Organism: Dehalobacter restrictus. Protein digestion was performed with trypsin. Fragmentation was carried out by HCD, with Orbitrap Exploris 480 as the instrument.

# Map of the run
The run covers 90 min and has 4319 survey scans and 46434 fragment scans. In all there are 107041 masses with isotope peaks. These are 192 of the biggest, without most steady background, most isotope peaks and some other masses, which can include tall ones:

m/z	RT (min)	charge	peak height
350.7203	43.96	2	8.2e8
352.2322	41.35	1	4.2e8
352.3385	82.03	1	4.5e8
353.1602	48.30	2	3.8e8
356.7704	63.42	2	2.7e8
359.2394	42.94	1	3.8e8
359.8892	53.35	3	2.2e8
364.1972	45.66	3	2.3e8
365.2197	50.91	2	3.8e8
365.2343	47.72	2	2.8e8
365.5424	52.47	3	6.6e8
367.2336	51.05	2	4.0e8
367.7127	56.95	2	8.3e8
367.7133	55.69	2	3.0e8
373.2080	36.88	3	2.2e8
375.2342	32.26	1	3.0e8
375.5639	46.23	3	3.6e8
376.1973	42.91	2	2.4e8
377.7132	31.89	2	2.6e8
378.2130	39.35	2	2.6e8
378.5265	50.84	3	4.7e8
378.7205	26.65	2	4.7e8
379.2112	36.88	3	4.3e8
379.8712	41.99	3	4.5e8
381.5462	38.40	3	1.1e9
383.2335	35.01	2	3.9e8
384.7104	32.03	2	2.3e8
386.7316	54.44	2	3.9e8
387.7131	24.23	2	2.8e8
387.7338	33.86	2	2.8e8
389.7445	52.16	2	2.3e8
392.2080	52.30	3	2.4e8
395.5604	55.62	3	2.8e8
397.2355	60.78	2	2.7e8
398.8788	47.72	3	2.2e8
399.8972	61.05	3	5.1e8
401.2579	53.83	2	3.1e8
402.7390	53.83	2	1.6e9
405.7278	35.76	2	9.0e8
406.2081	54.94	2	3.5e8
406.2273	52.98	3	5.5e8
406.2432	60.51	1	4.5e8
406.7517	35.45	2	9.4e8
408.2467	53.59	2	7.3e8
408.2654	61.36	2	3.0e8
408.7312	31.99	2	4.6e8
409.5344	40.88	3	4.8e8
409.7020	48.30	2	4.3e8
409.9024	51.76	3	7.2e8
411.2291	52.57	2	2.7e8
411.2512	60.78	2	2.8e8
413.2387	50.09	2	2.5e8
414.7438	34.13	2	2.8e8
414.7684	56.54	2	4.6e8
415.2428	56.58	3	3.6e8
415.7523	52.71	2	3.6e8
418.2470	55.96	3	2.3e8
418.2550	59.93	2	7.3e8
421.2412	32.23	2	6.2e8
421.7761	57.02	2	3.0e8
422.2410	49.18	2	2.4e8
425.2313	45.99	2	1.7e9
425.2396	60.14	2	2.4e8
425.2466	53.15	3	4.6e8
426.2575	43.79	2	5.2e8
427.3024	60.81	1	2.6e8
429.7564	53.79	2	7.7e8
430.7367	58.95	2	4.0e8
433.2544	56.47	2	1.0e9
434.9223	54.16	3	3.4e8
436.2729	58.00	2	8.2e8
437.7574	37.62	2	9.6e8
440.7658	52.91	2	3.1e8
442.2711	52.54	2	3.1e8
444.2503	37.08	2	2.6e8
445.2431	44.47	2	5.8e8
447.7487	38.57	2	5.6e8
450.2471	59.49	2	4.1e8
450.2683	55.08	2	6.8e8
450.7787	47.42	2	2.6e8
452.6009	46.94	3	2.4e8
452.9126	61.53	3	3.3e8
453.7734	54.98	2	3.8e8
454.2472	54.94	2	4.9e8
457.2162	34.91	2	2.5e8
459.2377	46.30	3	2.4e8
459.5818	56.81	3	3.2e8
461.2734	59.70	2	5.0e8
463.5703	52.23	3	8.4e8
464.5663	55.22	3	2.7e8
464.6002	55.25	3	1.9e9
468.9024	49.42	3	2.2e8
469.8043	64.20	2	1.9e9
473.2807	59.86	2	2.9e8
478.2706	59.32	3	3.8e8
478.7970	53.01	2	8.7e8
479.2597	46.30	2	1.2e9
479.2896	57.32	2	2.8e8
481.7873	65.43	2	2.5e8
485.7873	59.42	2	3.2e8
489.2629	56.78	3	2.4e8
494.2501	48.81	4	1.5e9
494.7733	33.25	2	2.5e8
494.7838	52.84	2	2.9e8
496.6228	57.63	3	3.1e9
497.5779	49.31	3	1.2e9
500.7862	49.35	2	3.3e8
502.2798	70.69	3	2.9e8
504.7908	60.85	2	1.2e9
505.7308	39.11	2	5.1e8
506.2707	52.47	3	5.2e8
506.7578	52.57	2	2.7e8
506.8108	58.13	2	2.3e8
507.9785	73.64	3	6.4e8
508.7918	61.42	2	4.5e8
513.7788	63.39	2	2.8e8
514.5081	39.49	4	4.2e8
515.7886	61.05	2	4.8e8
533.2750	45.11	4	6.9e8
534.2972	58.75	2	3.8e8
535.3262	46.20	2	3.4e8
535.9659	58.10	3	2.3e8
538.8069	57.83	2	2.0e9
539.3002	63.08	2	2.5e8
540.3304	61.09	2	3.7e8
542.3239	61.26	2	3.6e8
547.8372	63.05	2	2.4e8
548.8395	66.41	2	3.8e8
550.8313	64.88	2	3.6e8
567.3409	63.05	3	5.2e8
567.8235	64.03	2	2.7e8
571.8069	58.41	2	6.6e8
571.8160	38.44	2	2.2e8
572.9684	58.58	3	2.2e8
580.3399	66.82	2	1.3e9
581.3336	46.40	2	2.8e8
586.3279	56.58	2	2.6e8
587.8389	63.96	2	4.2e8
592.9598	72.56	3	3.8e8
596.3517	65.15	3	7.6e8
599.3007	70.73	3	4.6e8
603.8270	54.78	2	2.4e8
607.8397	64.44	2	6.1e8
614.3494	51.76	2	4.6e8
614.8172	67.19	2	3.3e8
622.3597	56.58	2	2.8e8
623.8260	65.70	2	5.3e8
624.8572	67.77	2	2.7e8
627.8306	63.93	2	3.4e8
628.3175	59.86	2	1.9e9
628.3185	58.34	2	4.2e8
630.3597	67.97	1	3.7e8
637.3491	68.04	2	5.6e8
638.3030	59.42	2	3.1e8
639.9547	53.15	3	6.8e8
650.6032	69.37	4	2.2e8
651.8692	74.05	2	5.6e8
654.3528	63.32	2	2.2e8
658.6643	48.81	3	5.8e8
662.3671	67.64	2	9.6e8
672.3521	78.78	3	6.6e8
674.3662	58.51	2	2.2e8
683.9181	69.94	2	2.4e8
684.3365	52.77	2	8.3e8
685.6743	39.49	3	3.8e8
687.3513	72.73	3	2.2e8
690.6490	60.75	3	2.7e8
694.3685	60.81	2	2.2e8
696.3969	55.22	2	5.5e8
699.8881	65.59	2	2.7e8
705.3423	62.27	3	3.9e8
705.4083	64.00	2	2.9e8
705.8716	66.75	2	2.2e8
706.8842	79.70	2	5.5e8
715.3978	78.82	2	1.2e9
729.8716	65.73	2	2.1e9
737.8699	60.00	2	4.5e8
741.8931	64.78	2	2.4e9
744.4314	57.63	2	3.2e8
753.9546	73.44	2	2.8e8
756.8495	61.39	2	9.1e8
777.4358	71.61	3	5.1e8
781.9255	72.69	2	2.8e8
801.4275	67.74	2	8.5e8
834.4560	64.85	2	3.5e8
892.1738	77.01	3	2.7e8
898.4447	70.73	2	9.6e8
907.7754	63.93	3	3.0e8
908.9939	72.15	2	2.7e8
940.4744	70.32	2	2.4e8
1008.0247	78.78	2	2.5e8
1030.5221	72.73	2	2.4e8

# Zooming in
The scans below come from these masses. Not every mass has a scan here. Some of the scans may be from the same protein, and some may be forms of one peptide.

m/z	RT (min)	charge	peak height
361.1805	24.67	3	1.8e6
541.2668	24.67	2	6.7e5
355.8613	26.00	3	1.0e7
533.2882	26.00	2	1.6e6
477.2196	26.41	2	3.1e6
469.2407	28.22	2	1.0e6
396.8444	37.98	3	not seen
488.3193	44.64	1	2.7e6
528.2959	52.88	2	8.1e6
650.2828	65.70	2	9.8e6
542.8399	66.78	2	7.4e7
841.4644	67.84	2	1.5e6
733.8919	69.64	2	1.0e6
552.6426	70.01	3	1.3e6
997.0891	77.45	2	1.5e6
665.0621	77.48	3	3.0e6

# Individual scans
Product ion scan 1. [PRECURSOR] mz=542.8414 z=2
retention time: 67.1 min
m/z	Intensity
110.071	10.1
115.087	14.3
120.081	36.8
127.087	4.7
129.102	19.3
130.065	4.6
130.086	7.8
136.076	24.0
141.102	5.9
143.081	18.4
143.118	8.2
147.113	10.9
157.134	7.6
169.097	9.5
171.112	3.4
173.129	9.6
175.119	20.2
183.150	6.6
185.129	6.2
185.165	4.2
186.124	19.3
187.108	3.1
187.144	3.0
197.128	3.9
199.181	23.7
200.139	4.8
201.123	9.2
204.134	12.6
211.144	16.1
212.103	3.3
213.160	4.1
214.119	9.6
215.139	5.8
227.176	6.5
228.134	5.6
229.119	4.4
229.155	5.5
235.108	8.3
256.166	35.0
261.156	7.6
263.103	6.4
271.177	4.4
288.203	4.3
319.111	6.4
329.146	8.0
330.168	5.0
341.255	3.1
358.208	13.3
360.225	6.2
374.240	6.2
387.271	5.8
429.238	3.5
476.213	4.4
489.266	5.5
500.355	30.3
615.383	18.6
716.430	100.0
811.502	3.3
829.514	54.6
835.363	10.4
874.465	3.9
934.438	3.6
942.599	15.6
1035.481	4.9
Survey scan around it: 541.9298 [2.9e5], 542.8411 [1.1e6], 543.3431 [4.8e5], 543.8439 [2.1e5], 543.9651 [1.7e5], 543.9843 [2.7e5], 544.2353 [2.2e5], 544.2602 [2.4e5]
Possible identities:
1) AALITDLVIR	very strong
Peak identities: 175.119 y1, 288.203 y2, 387.271 y3, 500.355 y4, 615.383 y5, 716.430 y6, 829.514 y7, 942.599 y8, 143.081 b2, 256.166 b3, 271.177 y2-NH3, 811.502 y7-H2O, 115.087 a2, 157.134 int(AL-CO), 185.129 int(AL), 185.165 int(LV-CO), 187.144 int(IT-CO), 197.128 int(IT-H2O), 199.181 int(LI-CO), 201.123 int(DL-CO), 213.160 int(LV), 215.139 int(IT), 227.176 int(LI), 229.119 int(DL), 330.168 int(ITD), 429.238 int(TDLV)

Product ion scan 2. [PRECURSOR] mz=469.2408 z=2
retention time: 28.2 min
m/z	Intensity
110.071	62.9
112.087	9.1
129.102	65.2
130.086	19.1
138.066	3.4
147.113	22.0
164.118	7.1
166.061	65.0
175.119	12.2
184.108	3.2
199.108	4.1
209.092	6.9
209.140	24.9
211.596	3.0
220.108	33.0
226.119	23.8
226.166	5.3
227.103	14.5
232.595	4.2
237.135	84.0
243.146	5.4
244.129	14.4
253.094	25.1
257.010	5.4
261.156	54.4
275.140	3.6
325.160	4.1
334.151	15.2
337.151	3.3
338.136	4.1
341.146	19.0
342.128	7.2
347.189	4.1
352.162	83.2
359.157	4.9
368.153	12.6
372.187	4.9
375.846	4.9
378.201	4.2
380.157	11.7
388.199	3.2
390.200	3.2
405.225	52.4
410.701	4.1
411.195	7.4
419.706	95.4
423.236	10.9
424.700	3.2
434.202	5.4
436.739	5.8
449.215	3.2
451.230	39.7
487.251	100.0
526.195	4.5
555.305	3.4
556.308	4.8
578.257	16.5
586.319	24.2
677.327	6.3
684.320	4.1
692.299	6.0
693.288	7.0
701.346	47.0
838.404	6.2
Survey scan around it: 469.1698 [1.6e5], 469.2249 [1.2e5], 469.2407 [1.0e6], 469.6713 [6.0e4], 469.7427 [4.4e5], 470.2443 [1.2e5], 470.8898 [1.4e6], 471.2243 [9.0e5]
Possible identities:
1) VHDVPENK	very strong
Peak identities: 147.113 y1, 261.156 y2, 390.200 y3, 487.251 y4, 244.129 y4++, 586.319 y5, 701.346 y6, 838.404 y7, 419.706 y7++, 237.135 b2, 352.162 b3, 451.230 b4, 226.119 b4++, 677.327 b6, 129.102 y1-H2O, 130.086 y1-NH3, 243.146 y2-H2O, 372.187 y3-H2O, 684.320 y6-NH3, 410.701 y7-H2O++, 411.195 y7-NH3++, 334.151 b3-H2O, 209.140 a2, 423.236 a4, 199.108 int(PE-CO), 209.092 int(PE-H2O), 227.103 int(PE), 253.094 int(HD), 341.146 int(PEN), 449.215 int(HDVP), 110.071 immonium H

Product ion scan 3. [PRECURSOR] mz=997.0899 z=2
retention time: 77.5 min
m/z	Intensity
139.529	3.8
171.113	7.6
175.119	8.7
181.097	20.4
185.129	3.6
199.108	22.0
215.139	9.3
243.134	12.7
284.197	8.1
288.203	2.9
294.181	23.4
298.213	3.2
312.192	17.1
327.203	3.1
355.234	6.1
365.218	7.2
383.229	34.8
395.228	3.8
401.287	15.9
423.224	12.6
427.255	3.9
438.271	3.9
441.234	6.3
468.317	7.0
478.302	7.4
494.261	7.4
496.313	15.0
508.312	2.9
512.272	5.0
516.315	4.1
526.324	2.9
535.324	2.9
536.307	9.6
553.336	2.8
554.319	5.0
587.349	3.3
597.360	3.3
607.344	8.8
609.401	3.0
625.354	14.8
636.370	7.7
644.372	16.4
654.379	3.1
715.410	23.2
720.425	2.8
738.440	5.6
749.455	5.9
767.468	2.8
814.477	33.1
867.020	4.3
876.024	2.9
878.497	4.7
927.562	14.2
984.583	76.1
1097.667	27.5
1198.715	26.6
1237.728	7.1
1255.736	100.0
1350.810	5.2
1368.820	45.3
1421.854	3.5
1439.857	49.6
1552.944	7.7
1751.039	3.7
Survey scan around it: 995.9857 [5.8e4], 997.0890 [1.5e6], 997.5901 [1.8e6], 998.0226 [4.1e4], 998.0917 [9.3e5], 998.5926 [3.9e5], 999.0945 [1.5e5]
Possible identities:
1) LEPTIALGTLGIVAGADILR	very strong
Peak identities: 175.119 y1, 288.203 y2, 401.287 y3, 516.315 y4, 587.349 y5, 644.372 y6, 715.410 y7, 814.477 y8, 927.562 y9, 984.583 y10, 1097.667 y11, 1198.715 y12, 1255.736 y13, 1368.820 y14, 1439.857 y15, 720.425 y15++, 1552.944 y16, 1751.039 y18, 876.024 y18++, 243.134 b2, 441.234 b4, 554.319 b5, 625.354 b6, 738.440 b7, 1237.728 y13-H2O, 1350.810 y14-H2O, 1421.854 y15-H2O, 867.020 y18-H2O++, 423.224 b4-H2O, 536.307 b5-H2O, 607.344 b6-H2O, 878.497 b9-H2O, 215.139 a2, 312.192 a3, 526.324 a5, 597.360 a6, 171.113 int(LG), 181.097 int(PT-H2O), 185.129 int(IA), 199.108 int(PT), 284.197 int(LGI), 298.213 int(IAL), 355.234 int(IALG), 383.229 int(PTIA), 496.313 int(PTIAL), 553.336 int(PTIALG)

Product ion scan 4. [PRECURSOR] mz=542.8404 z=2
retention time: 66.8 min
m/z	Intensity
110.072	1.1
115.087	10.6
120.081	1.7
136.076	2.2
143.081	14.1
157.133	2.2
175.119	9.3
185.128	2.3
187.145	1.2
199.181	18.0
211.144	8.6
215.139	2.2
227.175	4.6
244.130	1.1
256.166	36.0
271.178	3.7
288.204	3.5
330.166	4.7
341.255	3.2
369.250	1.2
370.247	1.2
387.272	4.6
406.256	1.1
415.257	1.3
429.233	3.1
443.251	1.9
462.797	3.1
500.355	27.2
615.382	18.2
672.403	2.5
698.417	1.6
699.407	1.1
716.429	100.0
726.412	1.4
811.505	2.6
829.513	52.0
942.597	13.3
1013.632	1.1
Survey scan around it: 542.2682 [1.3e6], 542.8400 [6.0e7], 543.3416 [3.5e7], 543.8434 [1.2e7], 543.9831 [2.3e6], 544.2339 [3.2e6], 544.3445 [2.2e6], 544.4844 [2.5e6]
The same precursor as scan 1 and at about the same time. The peaks in common include scan 1's y1, y2, y3, y4, y5, y6, y7 and y8.
Possible identities:
1) AALITDLVIR	very strong
Peak identities: 175.119 y1, 288.204 y2, 387.272 y3, 500.355 y4, 615.382 y5, 716.429 y6, 829.513 y7, 415.257 y7++, 942.597 y8, 1013.632 y9, 143.081 b2, 256.166 b3, 369.250 b4, 271.178 y2-NH3, 370.247 y3-NH3, 699.407 y6-NH3, 811.505 y7-H2O, 406.256 y7-H2O++, 462.797 y8-H2O++, 115.087 a2, 341.255 a4, 157.133 int(AL-CO), 185.128 int(AL), 187.145 int(IT-CO), 199.181 int(LI-CO), 215.139 int(IT), 227.175 int(LI), 330.166 int(ITD), 429.233 int(TDLV), 443.251 int(LITD)

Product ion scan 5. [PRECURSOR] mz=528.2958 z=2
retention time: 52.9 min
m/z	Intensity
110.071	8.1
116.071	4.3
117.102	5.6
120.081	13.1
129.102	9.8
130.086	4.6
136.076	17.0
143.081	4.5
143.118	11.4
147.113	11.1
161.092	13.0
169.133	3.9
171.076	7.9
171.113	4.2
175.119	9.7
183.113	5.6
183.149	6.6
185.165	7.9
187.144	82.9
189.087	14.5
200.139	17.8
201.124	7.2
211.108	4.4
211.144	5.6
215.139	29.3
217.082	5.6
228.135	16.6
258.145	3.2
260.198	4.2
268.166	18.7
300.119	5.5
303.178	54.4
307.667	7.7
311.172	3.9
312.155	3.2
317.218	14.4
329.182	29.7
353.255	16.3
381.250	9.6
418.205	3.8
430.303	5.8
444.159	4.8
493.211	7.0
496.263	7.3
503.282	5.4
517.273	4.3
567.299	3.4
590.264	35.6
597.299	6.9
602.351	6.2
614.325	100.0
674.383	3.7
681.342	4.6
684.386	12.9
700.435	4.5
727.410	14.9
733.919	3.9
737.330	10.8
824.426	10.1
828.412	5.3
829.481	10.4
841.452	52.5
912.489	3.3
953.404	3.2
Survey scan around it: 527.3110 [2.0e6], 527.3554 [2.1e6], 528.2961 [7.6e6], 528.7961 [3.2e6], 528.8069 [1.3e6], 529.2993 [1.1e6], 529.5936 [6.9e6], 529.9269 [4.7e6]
Possible identities:
1) TLNLPVDQR	very strong
Peak identities: 175.119 y1, 303.178 y2, 418.205 y3, 517.273 y4, 614.325 y5, 307.667 y5++, 727.410 y6, 841.452 y7, 215.139 b2, 329.182 b3, 597.299 y5-NH3, 824.426 y7-NH3, 311.172 b3-H2O, 312.155 b3-NH3, 187.144 a2, 183.149 int(LP-CO), 200.139 int(LN-CO), 211.144 int(LP), 228.135 int(LN)

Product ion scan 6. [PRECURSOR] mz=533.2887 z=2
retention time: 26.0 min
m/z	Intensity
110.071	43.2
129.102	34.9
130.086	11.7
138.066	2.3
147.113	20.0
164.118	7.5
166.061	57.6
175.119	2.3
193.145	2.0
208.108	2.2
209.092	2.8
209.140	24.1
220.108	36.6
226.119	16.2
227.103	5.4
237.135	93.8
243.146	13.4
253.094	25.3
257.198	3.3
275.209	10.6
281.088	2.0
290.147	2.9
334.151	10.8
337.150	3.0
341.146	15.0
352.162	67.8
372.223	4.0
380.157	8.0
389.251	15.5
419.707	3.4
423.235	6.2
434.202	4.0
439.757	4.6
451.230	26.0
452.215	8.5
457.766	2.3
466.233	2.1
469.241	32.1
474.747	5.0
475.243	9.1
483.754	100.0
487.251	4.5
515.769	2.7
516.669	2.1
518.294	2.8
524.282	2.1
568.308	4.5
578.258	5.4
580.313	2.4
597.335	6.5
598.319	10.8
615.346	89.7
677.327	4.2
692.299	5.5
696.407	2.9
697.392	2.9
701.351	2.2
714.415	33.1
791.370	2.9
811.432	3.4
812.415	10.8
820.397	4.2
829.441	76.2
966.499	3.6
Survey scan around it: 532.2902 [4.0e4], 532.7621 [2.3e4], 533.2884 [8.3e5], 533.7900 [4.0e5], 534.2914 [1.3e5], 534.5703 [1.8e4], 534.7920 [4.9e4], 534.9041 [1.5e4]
Relative to scan 2, this peptide measures about 128.10 Da heavier. Shared peaks include scan 2's b2, b3, b4, b4++, b6 and y1. Moved by the same mass: that scan's y2 to 389.251 (y3 here), y3 to 518.294 (y4 here), y4 to 615.346 (y5 here), y5 to 714.415 (y6 here), y6 to 829.441 (y7 here).
Possible identities:
1) VHDVPENKK	very strong
Peak identities: 147.113 y1, 275.209 y2, 389.251 y3, 518.294 y4, 615.346 y5, 714.415 y6, 829.441 y7, 966.499 y8, 483.754 y8++, 237.135 b2, 352.162 b3, 451.230 b4, 226.119 b4++, 677.327 b6, 791.370 b7, 129.102 y1-H2O, 130.086 y1-NH3, 257.198 y2-H2O, 372.223 y3-NH3, 597.335 y5-H2O, 598.319 y5-NH3, 696.407 y6-H2O, 697.392 y6-NH3, 811.432 y7-H2O, 812.415 y7-NH3, 474.747 y8-H2O++, 475.243 y8-NH3++, 334.151 b3-H2O, 209.140 a2, 423.235 a4, 524.282 p-H2O++, 209.092 int(PE-H2O), 227.103 int(PE), 243.146 int(NK), 253.094 int(HD), 341.146 int(PEN), 469.241 int(PENK), 110.071 immonium H

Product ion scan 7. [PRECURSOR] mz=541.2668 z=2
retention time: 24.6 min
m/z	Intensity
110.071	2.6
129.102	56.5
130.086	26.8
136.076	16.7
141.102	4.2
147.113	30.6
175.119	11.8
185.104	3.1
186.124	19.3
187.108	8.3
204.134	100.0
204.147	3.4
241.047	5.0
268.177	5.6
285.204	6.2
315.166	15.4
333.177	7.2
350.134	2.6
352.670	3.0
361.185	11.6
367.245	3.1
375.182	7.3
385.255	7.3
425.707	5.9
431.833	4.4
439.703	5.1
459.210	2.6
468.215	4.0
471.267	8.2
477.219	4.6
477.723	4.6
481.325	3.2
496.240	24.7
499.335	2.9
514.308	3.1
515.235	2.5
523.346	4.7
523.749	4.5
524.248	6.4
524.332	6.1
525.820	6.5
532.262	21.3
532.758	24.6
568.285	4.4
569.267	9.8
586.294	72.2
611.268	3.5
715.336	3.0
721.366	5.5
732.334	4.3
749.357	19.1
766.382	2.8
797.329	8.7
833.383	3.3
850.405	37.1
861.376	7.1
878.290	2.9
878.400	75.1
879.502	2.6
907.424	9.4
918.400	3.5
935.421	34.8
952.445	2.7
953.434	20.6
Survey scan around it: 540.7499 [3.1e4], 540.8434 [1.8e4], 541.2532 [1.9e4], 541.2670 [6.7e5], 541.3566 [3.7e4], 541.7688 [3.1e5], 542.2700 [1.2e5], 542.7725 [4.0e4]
Possible identities:
1) KRGEDYEGK	very strong
Peak identities: 147.113 y1, 204.134 y2, 333.177 y3, 496.240 y4, 611.268 y5, 797.329 y7, 953.434 y8, 477.219 y8++, 285.204 b2, 471.267 b4, 586.294 b5, 749.357 b6, 375.182 b6++, 878.400 b7, 439.703 b7++, 935.421 b8, 468.215 b8++, 129.102 y1-H2O, 130.086 y1-NH3, 186.124 y2-H2O, 187.108 y2-NH3, 315.166 y3-H2O, 268.177 b2-NH3, 568.285 b5-H2O, 569.267 b5-NH3, 732.334 b6-NH3, 861.376 b7-NH3, 918.400 b8-NH3, 459.210 b8-H2O++, 721.366 a6, 850.405 a7, 907.424 a8, 532.262 p-H2O++, 532.758 p-NH3++, 350.134 int(YEG), 136.076 immonium Y, 477.723 y8++ 13C

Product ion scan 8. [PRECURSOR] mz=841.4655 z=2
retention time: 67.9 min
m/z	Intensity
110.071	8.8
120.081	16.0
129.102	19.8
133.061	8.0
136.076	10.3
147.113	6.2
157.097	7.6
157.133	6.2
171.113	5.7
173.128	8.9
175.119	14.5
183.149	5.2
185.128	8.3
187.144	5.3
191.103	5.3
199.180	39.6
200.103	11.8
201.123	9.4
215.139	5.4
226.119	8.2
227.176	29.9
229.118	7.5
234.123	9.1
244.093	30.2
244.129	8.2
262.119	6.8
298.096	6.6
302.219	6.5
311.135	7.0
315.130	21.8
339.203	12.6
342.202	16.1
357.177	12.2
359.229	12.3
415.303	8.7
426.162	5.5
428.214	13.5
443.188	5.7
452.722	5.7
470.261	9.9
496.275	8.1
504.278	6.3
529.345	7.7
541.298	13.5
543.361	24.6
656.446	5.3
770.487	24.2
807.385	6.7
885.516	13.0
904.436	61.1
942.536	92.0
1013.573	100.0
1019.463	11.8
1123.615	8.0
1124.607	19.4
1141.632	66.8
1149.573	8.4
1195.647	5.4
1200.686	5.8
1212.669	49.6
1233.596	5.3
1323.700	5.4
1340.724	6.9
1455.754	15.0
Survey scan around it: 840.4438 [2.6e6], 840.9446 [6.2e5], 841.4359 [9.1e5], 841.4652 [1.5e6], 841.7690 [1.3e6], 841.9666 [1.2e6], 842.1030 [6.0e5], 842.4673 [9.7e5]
Possible identities:
1) LLDQAQAGDNIGALLR(+14.02)	very weak
Peak identities: 302.219 y2, 415.303 y3, 543.361 y5, 656.446 y6, 770.487 y7, 885.516 y8, 942.536 y9, 1013.573 y10, 1141.632 y11, 1212.669 y12, 1340.724 y13, 1455.754 y14, 227.176 b2, 342.202 b3, 470.261 b4, 541.298 b5, 1123.615 y11-H2O, 1124.607 y11-NH3, 1195.647 y12-NH3, 1323.700 y13-NH3, 199.180 a2, 157.133 int(AL-CO), 171.113 int(IG), 185.128 int(AL), 200.103 int(QA), 201.123 int(LD-CO), 229.118 int(LD), 244.093 int(DQ), 315.130 int(DQA), 357.177 int(LDQ), 428.214 int(LDQA), 443.188 int(DQAQ)

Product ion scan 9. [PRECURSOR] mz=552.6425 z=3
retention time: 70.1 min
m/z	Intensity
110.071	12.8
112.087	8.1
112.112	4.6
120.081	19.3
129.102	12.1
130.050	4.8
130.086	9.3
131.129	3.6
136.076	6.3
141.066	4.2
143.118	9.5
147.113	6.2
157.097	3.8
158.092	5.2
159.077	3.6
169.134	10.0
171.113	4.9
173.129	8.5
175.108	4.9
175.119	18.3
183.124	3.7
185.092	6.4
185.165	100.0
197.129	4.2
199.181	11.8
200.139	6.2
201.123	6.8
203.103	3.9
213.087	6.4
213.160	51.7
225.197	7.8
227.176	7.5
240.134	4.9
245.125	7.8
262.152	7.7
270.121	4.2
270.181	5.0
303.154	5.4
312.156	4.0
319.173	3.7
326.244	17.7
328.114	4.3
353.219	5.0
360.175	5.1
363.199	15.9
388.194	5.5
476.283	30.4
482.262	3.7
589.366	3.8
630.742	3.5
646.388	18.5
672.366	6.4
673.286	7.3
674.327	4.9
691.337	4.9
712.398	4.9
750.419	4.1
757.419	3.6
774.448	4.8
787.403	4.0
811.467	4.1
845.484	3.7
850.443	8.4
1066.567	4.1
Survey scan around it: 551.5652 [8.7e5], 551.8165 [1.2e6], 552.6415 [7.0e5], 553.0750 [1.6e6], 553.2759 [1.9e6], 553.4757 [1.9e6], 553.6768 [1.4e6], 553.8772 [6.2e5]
Possible identities: unknown

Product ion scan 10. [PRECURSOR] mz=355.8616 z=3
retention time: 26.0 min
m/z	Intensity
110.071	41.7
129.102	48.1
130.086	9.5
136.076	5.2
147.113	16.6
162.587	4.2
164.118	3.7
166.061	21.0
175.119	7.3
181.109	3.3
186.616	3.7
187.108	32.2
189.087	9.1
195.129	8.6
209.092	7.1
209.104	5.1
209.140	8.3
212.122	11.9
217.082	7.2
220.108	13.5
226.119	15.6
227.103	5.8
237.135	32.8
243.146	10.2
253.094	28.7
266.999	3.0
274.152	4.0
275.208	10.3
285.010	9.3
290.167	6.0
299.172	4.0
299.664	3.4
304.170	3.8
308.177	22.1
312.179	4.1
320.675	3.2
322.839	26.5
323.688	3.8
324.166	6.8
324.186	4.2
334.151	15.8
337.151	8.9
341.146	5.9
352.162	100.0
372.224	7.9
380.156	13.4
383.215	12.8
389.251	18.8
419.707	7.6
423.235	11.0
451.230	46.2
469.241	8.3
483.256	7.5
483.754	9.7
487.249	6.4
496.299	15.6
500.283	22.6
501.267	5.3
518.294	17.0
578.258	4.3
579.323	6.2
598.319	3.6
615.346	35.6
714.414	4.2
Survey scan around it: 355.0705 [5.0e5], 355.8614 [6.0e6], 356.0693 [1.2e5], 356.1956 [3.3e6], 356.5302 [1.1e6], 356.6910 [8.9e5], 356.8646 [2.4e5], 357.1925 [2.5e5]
Same neutral mass as scan 6, at another charge and at about the same time. Recurring here: scan 6's b4++, y1, y2, y3, y4, y5, y6 and y8++.
Possible identities:
1) VHDVPENKK	very strong
Peak identities: 147.113 y1, 275.208 y2, 389.251 y3, 195.129 y3++, 518.294 y4, 615.346 y5, 308.177 y5++, 714.414 y6, 483.754 y8++, 322.839 y8+++, 237.135 b2, 352.162 b3, 451.230 b4, 226.119 b4++, 129.102 y1-H2O, 130.086 y1-NH3, 372.224 y3-NH3, 186.616 y3-NH3++, 500.283 y4-H2O, 501.267 y4-NH3, 598.319 y5-NH3, 299.172 y5-H2O++, 299.664 y5-NH3++, 334.151 b3-H2O, 209.140 a2, 324.166 a3, 423.235 a4, 209.092 int(PE-H2O), 227.103 int(PE), 243.146 int(NK), 253.094 int(HD), 341.146 int(PEN), 469.241 int(PENK), 110.071 immonium H

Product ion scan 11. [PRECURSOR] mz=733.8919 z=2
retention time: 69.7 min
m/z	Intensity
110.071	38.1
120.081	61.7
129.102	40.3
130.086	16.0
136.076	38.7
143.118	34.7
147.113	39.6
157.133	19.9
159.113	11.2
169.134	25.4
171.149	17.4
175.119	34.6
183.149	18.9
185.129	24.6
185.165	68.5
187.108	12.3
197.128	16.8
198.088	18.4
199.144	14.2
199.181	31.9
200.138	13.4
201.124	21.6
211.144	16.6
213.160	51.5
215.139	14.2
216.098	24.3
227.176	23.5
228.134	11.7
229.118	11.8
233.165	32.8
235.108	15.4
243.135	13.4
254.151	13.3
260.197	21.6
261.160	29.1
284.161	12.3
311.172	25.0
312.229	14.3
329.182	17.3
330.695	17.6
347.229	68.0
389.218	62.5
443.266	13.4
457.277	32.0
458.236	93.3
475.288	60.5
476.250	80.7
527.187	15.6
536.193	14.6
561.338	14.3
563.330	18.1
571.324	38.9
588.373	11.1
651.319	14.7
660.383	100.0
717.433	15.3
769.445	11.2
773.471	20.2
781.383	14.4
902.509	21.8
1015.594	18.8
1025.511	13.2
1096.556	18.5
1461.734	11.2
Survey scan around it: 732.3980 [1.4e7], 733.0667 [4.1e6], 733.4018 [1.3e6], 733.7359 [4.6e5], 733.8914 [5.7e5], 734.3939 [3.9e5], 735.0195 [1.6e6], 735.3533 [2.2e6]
Possible identities:
1) IASVADVYEALTSK	strong
Peak identities: 147.113 y1, 1025.511 y9, 1096.556 y10, 185.129 b2, 129.102 y1-H2O, 130.086 y1-NH3, 254.151 b3-H2O, 157.133 a2, 136.076 immonium Y

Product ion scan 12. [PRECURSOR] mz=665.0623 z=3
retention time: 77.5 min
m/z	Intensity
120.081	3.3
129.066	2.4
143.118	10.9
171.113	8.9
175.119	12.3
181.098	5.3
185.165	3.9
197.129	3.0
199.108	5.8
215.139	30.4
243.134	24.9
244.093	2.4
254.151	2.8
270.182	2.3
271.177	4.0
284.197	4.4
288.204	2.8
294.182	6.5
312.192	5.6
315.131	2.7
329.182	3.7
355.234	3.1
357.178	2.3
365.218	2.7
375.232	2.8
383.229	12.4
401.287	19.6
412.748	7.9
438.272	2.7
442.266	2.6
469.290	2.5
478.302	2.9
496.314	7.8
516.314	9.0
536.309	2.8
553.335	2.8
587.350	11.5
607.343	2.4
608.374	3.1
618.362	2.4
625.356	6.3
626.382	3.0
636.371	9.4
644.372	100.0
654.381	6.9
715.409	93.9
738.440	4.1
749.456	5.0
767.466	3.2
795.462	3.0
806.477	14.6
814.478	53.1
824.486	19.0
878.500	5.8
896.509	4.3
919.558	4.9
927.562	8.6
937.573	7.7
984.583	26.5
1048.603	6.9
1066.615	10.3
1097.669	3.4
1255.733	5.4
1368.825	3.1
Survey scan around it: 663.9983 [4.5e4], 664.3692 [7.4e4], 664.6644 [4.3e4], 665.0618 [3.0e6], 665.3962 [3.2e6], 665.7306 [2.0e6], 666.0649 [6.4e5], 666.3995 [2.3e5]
The same neutral mass as scan 3, at another charge and at about the same time. The peaks in common include that scan's y6, y7, y8, y9, y10, y11, y13 and y14.
Possible identities:
1) LEPTIALGTLGIVAGADILR	very strong
Peak identities: 175.119 y1, 288.204 y2, 401.287 y3, 516.314 y4, 587.350 y5, 294.182 y5++, 644.372 y6, 715.409 y7, 814.478 y8, 927.562 y9, 984.583 y10, 1097.669 y11, 1255.733 y13, 1368.825 y14, 243.134 b2, 625.356 b6, 738.440 b7, 795.462 b8, 896.509 b9, 1066.615 b11, 271.177 y2-NH3, 536.309 b5-H2O, 607.343 b6-H2O, 878.500 b9-H2O, 1048.603 b11-H2O, 215.139 a2, 312.192 a3, 767.466 a8, 129.066 int(AG), 143.118 int(LG-CO), 171.113 int(LG), 181.098 int(PT-H2O), 199.108 int(PT), 244.093 int(GAD), 270.182 int(GIV), 284.197 int(LGI), 315.131 int(AGAD), 329.182 int(GTLG), 355.234 int(IALG), 357.178 int(GADI), 383.229 int(PTIA), 496.314 int(PTIAL), 553.335 int(PTIALG)

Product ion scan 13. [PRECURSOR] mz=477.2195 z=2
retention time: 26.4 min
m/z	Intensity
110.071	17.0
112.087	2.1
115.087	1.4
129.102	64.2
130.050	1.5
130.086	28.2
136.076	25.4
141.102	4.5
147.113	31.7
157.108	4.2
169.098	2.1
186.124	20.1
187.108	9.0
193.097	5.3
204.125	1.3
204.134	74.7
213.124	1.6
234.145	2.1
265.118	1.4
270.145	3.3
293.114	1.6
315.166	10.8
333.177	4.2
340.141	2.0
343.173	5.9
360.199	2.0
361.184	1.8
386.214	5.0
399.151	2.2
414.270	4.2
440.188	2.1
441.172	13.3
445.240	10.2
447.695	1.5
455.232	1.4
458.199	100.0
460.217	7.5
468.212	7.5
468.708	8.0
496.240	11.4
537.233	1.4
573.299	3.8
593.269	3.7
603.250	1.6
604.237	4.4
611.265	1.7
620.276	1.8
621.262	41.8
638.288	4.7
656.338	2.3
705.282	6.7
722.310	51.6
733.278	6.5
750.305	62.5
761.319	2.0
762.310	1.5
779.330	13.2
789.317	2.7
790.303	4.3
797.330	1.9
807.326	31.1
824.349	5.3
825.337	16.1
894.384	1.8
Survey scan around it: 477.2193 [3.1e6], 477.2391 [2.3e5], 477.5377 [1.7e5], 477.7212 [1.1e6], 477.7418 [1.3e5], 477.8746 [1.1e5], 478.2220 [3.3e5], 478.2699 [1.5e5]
Compared with scan 7, the neutral mass is about 128.09 Da lighter. Recurring here: scan 7's y1, y2, y3, y4, y5 and y7. Shifted by that mass: scan 7's b4 to 343.173 (b3 here), b5 to 458.199 (b4 here), b6 to 621.262 (b5 here), b7 to 750.305 (b6 here), b8 to 807.326 (b7 here).
Possible identities:
1) RGEDYEGK	very strong
Peak identities: 147.113 y1, 204.134 y2, 333.177 y3, 496.240 y4, 611.265 y5, 797.330 y7, 343.173 b3, 458.199 b4, 621.262 b5, 750.305 b6, 807.326 b7, 129.102 y1-H2O, 130.086 y1-NH3, 186.124 y2-H2O, 187.108 y2-NH3, 315.166 y3-H2O, 440.188 b4-H2O, 441.172 b4-NH3, 603.250 b5-H2O, 604.237 b5-NH3, 733.278 b6-NH3, 789.317 b7-H2O, 790.303 b7-NH3, 593.269 a5, 722.310 a6, 779.330 a7, 468.212 p-H2O++, 468.708 p-NH3++, 265.118 int(YE-CO), 293.114 int(YE), 112.087 immonium R-NH3, 136.076 immonium Y

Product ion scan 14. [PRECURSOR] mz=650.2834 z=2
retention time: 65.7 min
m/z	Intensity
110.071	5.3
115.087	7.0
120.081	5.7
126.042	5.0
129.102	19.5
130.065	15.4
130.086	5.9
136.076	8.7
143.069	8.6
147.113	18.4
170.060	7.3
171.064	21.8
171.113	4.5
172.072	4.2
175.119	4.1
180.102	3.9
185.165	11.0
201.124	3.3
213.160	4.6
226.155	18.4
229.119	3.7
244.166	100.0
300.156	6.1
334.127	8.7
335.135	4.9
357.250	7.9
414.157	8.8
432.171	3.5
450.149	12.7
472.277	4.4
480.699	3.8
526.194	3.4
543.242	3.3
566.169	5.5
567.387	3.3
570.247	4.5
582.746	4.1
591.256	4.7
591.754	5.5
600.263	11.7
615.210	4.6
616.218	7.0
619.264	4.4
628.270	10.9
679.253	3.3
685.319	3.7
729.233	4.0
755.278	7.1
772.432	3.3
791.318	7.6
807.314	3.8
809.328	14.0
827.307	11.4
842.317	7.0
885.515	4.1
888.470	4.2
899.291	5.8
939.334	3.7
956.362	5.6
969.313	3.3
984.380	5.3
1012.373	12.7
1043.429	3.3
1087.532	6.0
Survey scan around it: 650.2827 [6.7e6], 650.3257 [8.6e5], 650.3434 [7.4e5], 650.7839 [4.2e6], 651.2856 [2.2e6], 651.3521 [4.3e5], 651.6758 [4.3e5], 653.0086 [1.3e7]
Possible identities: no confident match

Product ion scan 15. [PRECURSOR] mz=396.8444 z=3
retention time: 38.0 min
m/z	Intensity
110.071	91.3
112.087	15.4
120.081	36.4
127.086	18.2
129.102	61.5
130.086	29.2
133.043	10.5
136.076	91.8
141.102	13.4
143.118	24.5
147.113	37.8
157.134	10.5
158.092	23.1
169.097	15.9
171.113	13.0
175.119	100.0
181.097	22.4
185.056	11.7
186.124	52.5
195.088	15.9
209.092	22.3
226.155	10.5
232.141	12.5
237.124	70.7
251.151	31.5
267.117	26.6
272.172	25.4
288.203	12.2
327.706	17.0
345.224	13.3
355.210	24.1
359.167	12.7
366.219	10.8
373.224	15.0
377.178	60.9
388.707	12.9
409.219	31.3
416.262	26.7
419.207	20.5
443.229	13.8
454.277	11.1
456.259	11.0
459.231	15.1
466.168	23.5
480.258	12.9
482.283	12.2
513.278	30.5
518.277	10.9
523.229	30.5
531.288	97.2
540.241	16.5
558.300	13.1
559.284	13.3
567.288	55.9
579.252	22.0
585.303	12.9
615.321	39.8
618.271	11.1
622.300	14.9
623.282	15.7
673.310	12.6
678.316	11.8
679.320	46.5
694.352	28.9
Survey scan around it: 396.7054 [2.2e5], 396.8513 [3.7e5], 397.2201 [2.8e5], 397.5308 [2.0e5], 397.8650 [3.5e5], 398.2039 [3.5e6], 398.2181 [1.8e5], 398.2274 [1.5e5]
Possible identities:
1) NPDGYC(+57.02)HIGR	weak
Peak identities: 175.119 y1, 232.141 y2, 345.224 y3, 482.283 y4, 158.092 y1-NH3, 110.071 immonium H, 112.087 immonium R-NH3, 133.043 immonium C(cam), 136.076 immonium Y

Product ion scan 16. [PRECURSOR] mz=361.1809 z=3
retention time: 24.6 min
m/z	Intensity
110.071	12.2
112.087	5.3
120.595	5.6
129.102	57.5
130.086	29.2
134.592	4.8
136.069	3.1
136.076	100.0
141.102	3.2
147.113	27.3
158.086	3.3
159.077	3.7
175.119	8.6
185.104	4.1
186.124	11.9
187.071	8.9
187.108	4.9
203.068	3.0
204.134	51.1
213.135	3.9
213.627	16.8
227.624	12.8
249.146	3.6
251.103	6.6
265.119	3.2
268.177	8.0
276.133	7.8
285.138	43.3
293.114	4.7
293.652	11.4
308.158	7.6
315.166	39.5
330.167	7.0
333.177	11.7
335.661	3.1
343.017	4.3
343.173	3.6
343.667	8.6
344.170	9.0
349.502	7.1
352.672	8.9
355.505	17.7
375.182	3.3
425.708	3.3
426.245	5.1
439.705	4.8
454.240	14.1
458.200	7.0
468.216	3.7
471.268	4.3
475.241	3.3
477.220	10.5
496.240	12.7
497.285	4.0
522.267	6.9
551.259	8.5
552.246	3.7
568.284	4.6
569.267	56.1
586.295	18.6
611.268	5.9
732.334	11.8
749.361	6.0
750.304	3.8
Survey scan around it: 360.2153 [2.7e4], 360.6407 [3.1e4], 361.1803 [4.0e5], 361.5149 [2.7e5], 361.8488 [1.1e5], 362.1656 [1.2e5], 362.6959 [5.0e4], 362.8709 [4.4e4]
The same neutral mass as scan 7, in a different charge state and at about the same time. The peaks in common include scan 7's b7++, b8++, y1, y2, y3, y4, y5 and y8++.
Possible identities:
1) KRGEDYEGK	very strong
Peak identities: 147.113 y1, 204.134 y2, 333.177 y3, 496.240 y4, 611.268 y5, 477.220 y8++, 471.268 b4, 586.295 b5, 293.652 b5++, 749.361 b6, 375.182 b6++, 439.705 b7++, 468.216 b8++, 129.102 y1-H2O, 130.086 y1-NH3, 186.124 y2-H2O, 187.108 y2-NH3, 315.166 y3-H2O, 158.086 y3-H2O++, 268.177 b2-NH3, 134.592 b2-NH3++, 454.240 b4-NH3, 227.624 b4-NH3++, 568.284 b5-H2O, 569.267 b5-NH3, 285.138 b5-NH3++, 732.334 b6-NH3, 355.505 p-NH3+++, 159.077 int(GE-CO), 187.071 int(GE), 265.119 int(YE-CO), 293.114 int(YE), 343.173 int(RGE), 458.200 int(RGED), 112.087 immonium R-NH3, 136.076 immonium Y

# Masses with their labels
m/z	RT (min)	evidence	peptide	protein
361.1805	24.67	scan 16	KRGEDYEGK	folP
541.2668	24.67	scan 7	KRGEDYEGK	folP
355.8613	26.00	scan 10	VHDVPENKK	folP
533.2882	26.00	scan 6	VHDVPENKK	folP
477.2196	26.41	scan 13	RGEDYEGK	folP
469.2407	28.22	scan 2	VHDVPENK	folP
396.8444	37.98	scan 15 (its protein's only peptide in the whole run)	NPDGYC(+57.02)HIGR (only a guess)	msrB, if the peptide is right (rests on one peptide)
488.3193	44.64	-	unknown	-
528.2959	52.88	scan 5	TLNLPVDQR	folP
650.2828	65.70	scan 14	unknown	-
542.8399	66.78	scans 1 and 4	AALITDLVIR	folP
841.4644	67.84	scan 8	LLDQAQAGDNIGALLR(+14.02) (only a guess)	-
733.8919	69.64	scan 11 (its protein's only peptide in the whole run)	IASVADVYEALTSK	HD domain-containing protein (A0A857DH40) (rests on one peptide)
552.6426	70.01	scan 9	unknown	-
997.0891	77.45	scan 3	LEPTIALGTLGIVAGADILR	folP
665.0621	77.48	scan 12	LEPTIALGTLGIVAGADILR	folP

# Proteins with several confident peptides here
- Scans 1, 2, 3, 4, 5, 6, 7, 10, 12, 13 and 16: 7 peptides of Dihydropteroate synthase (folP, A0A857DDS3). These scans cover residues 350-397 and 399-407 of its 407 residues.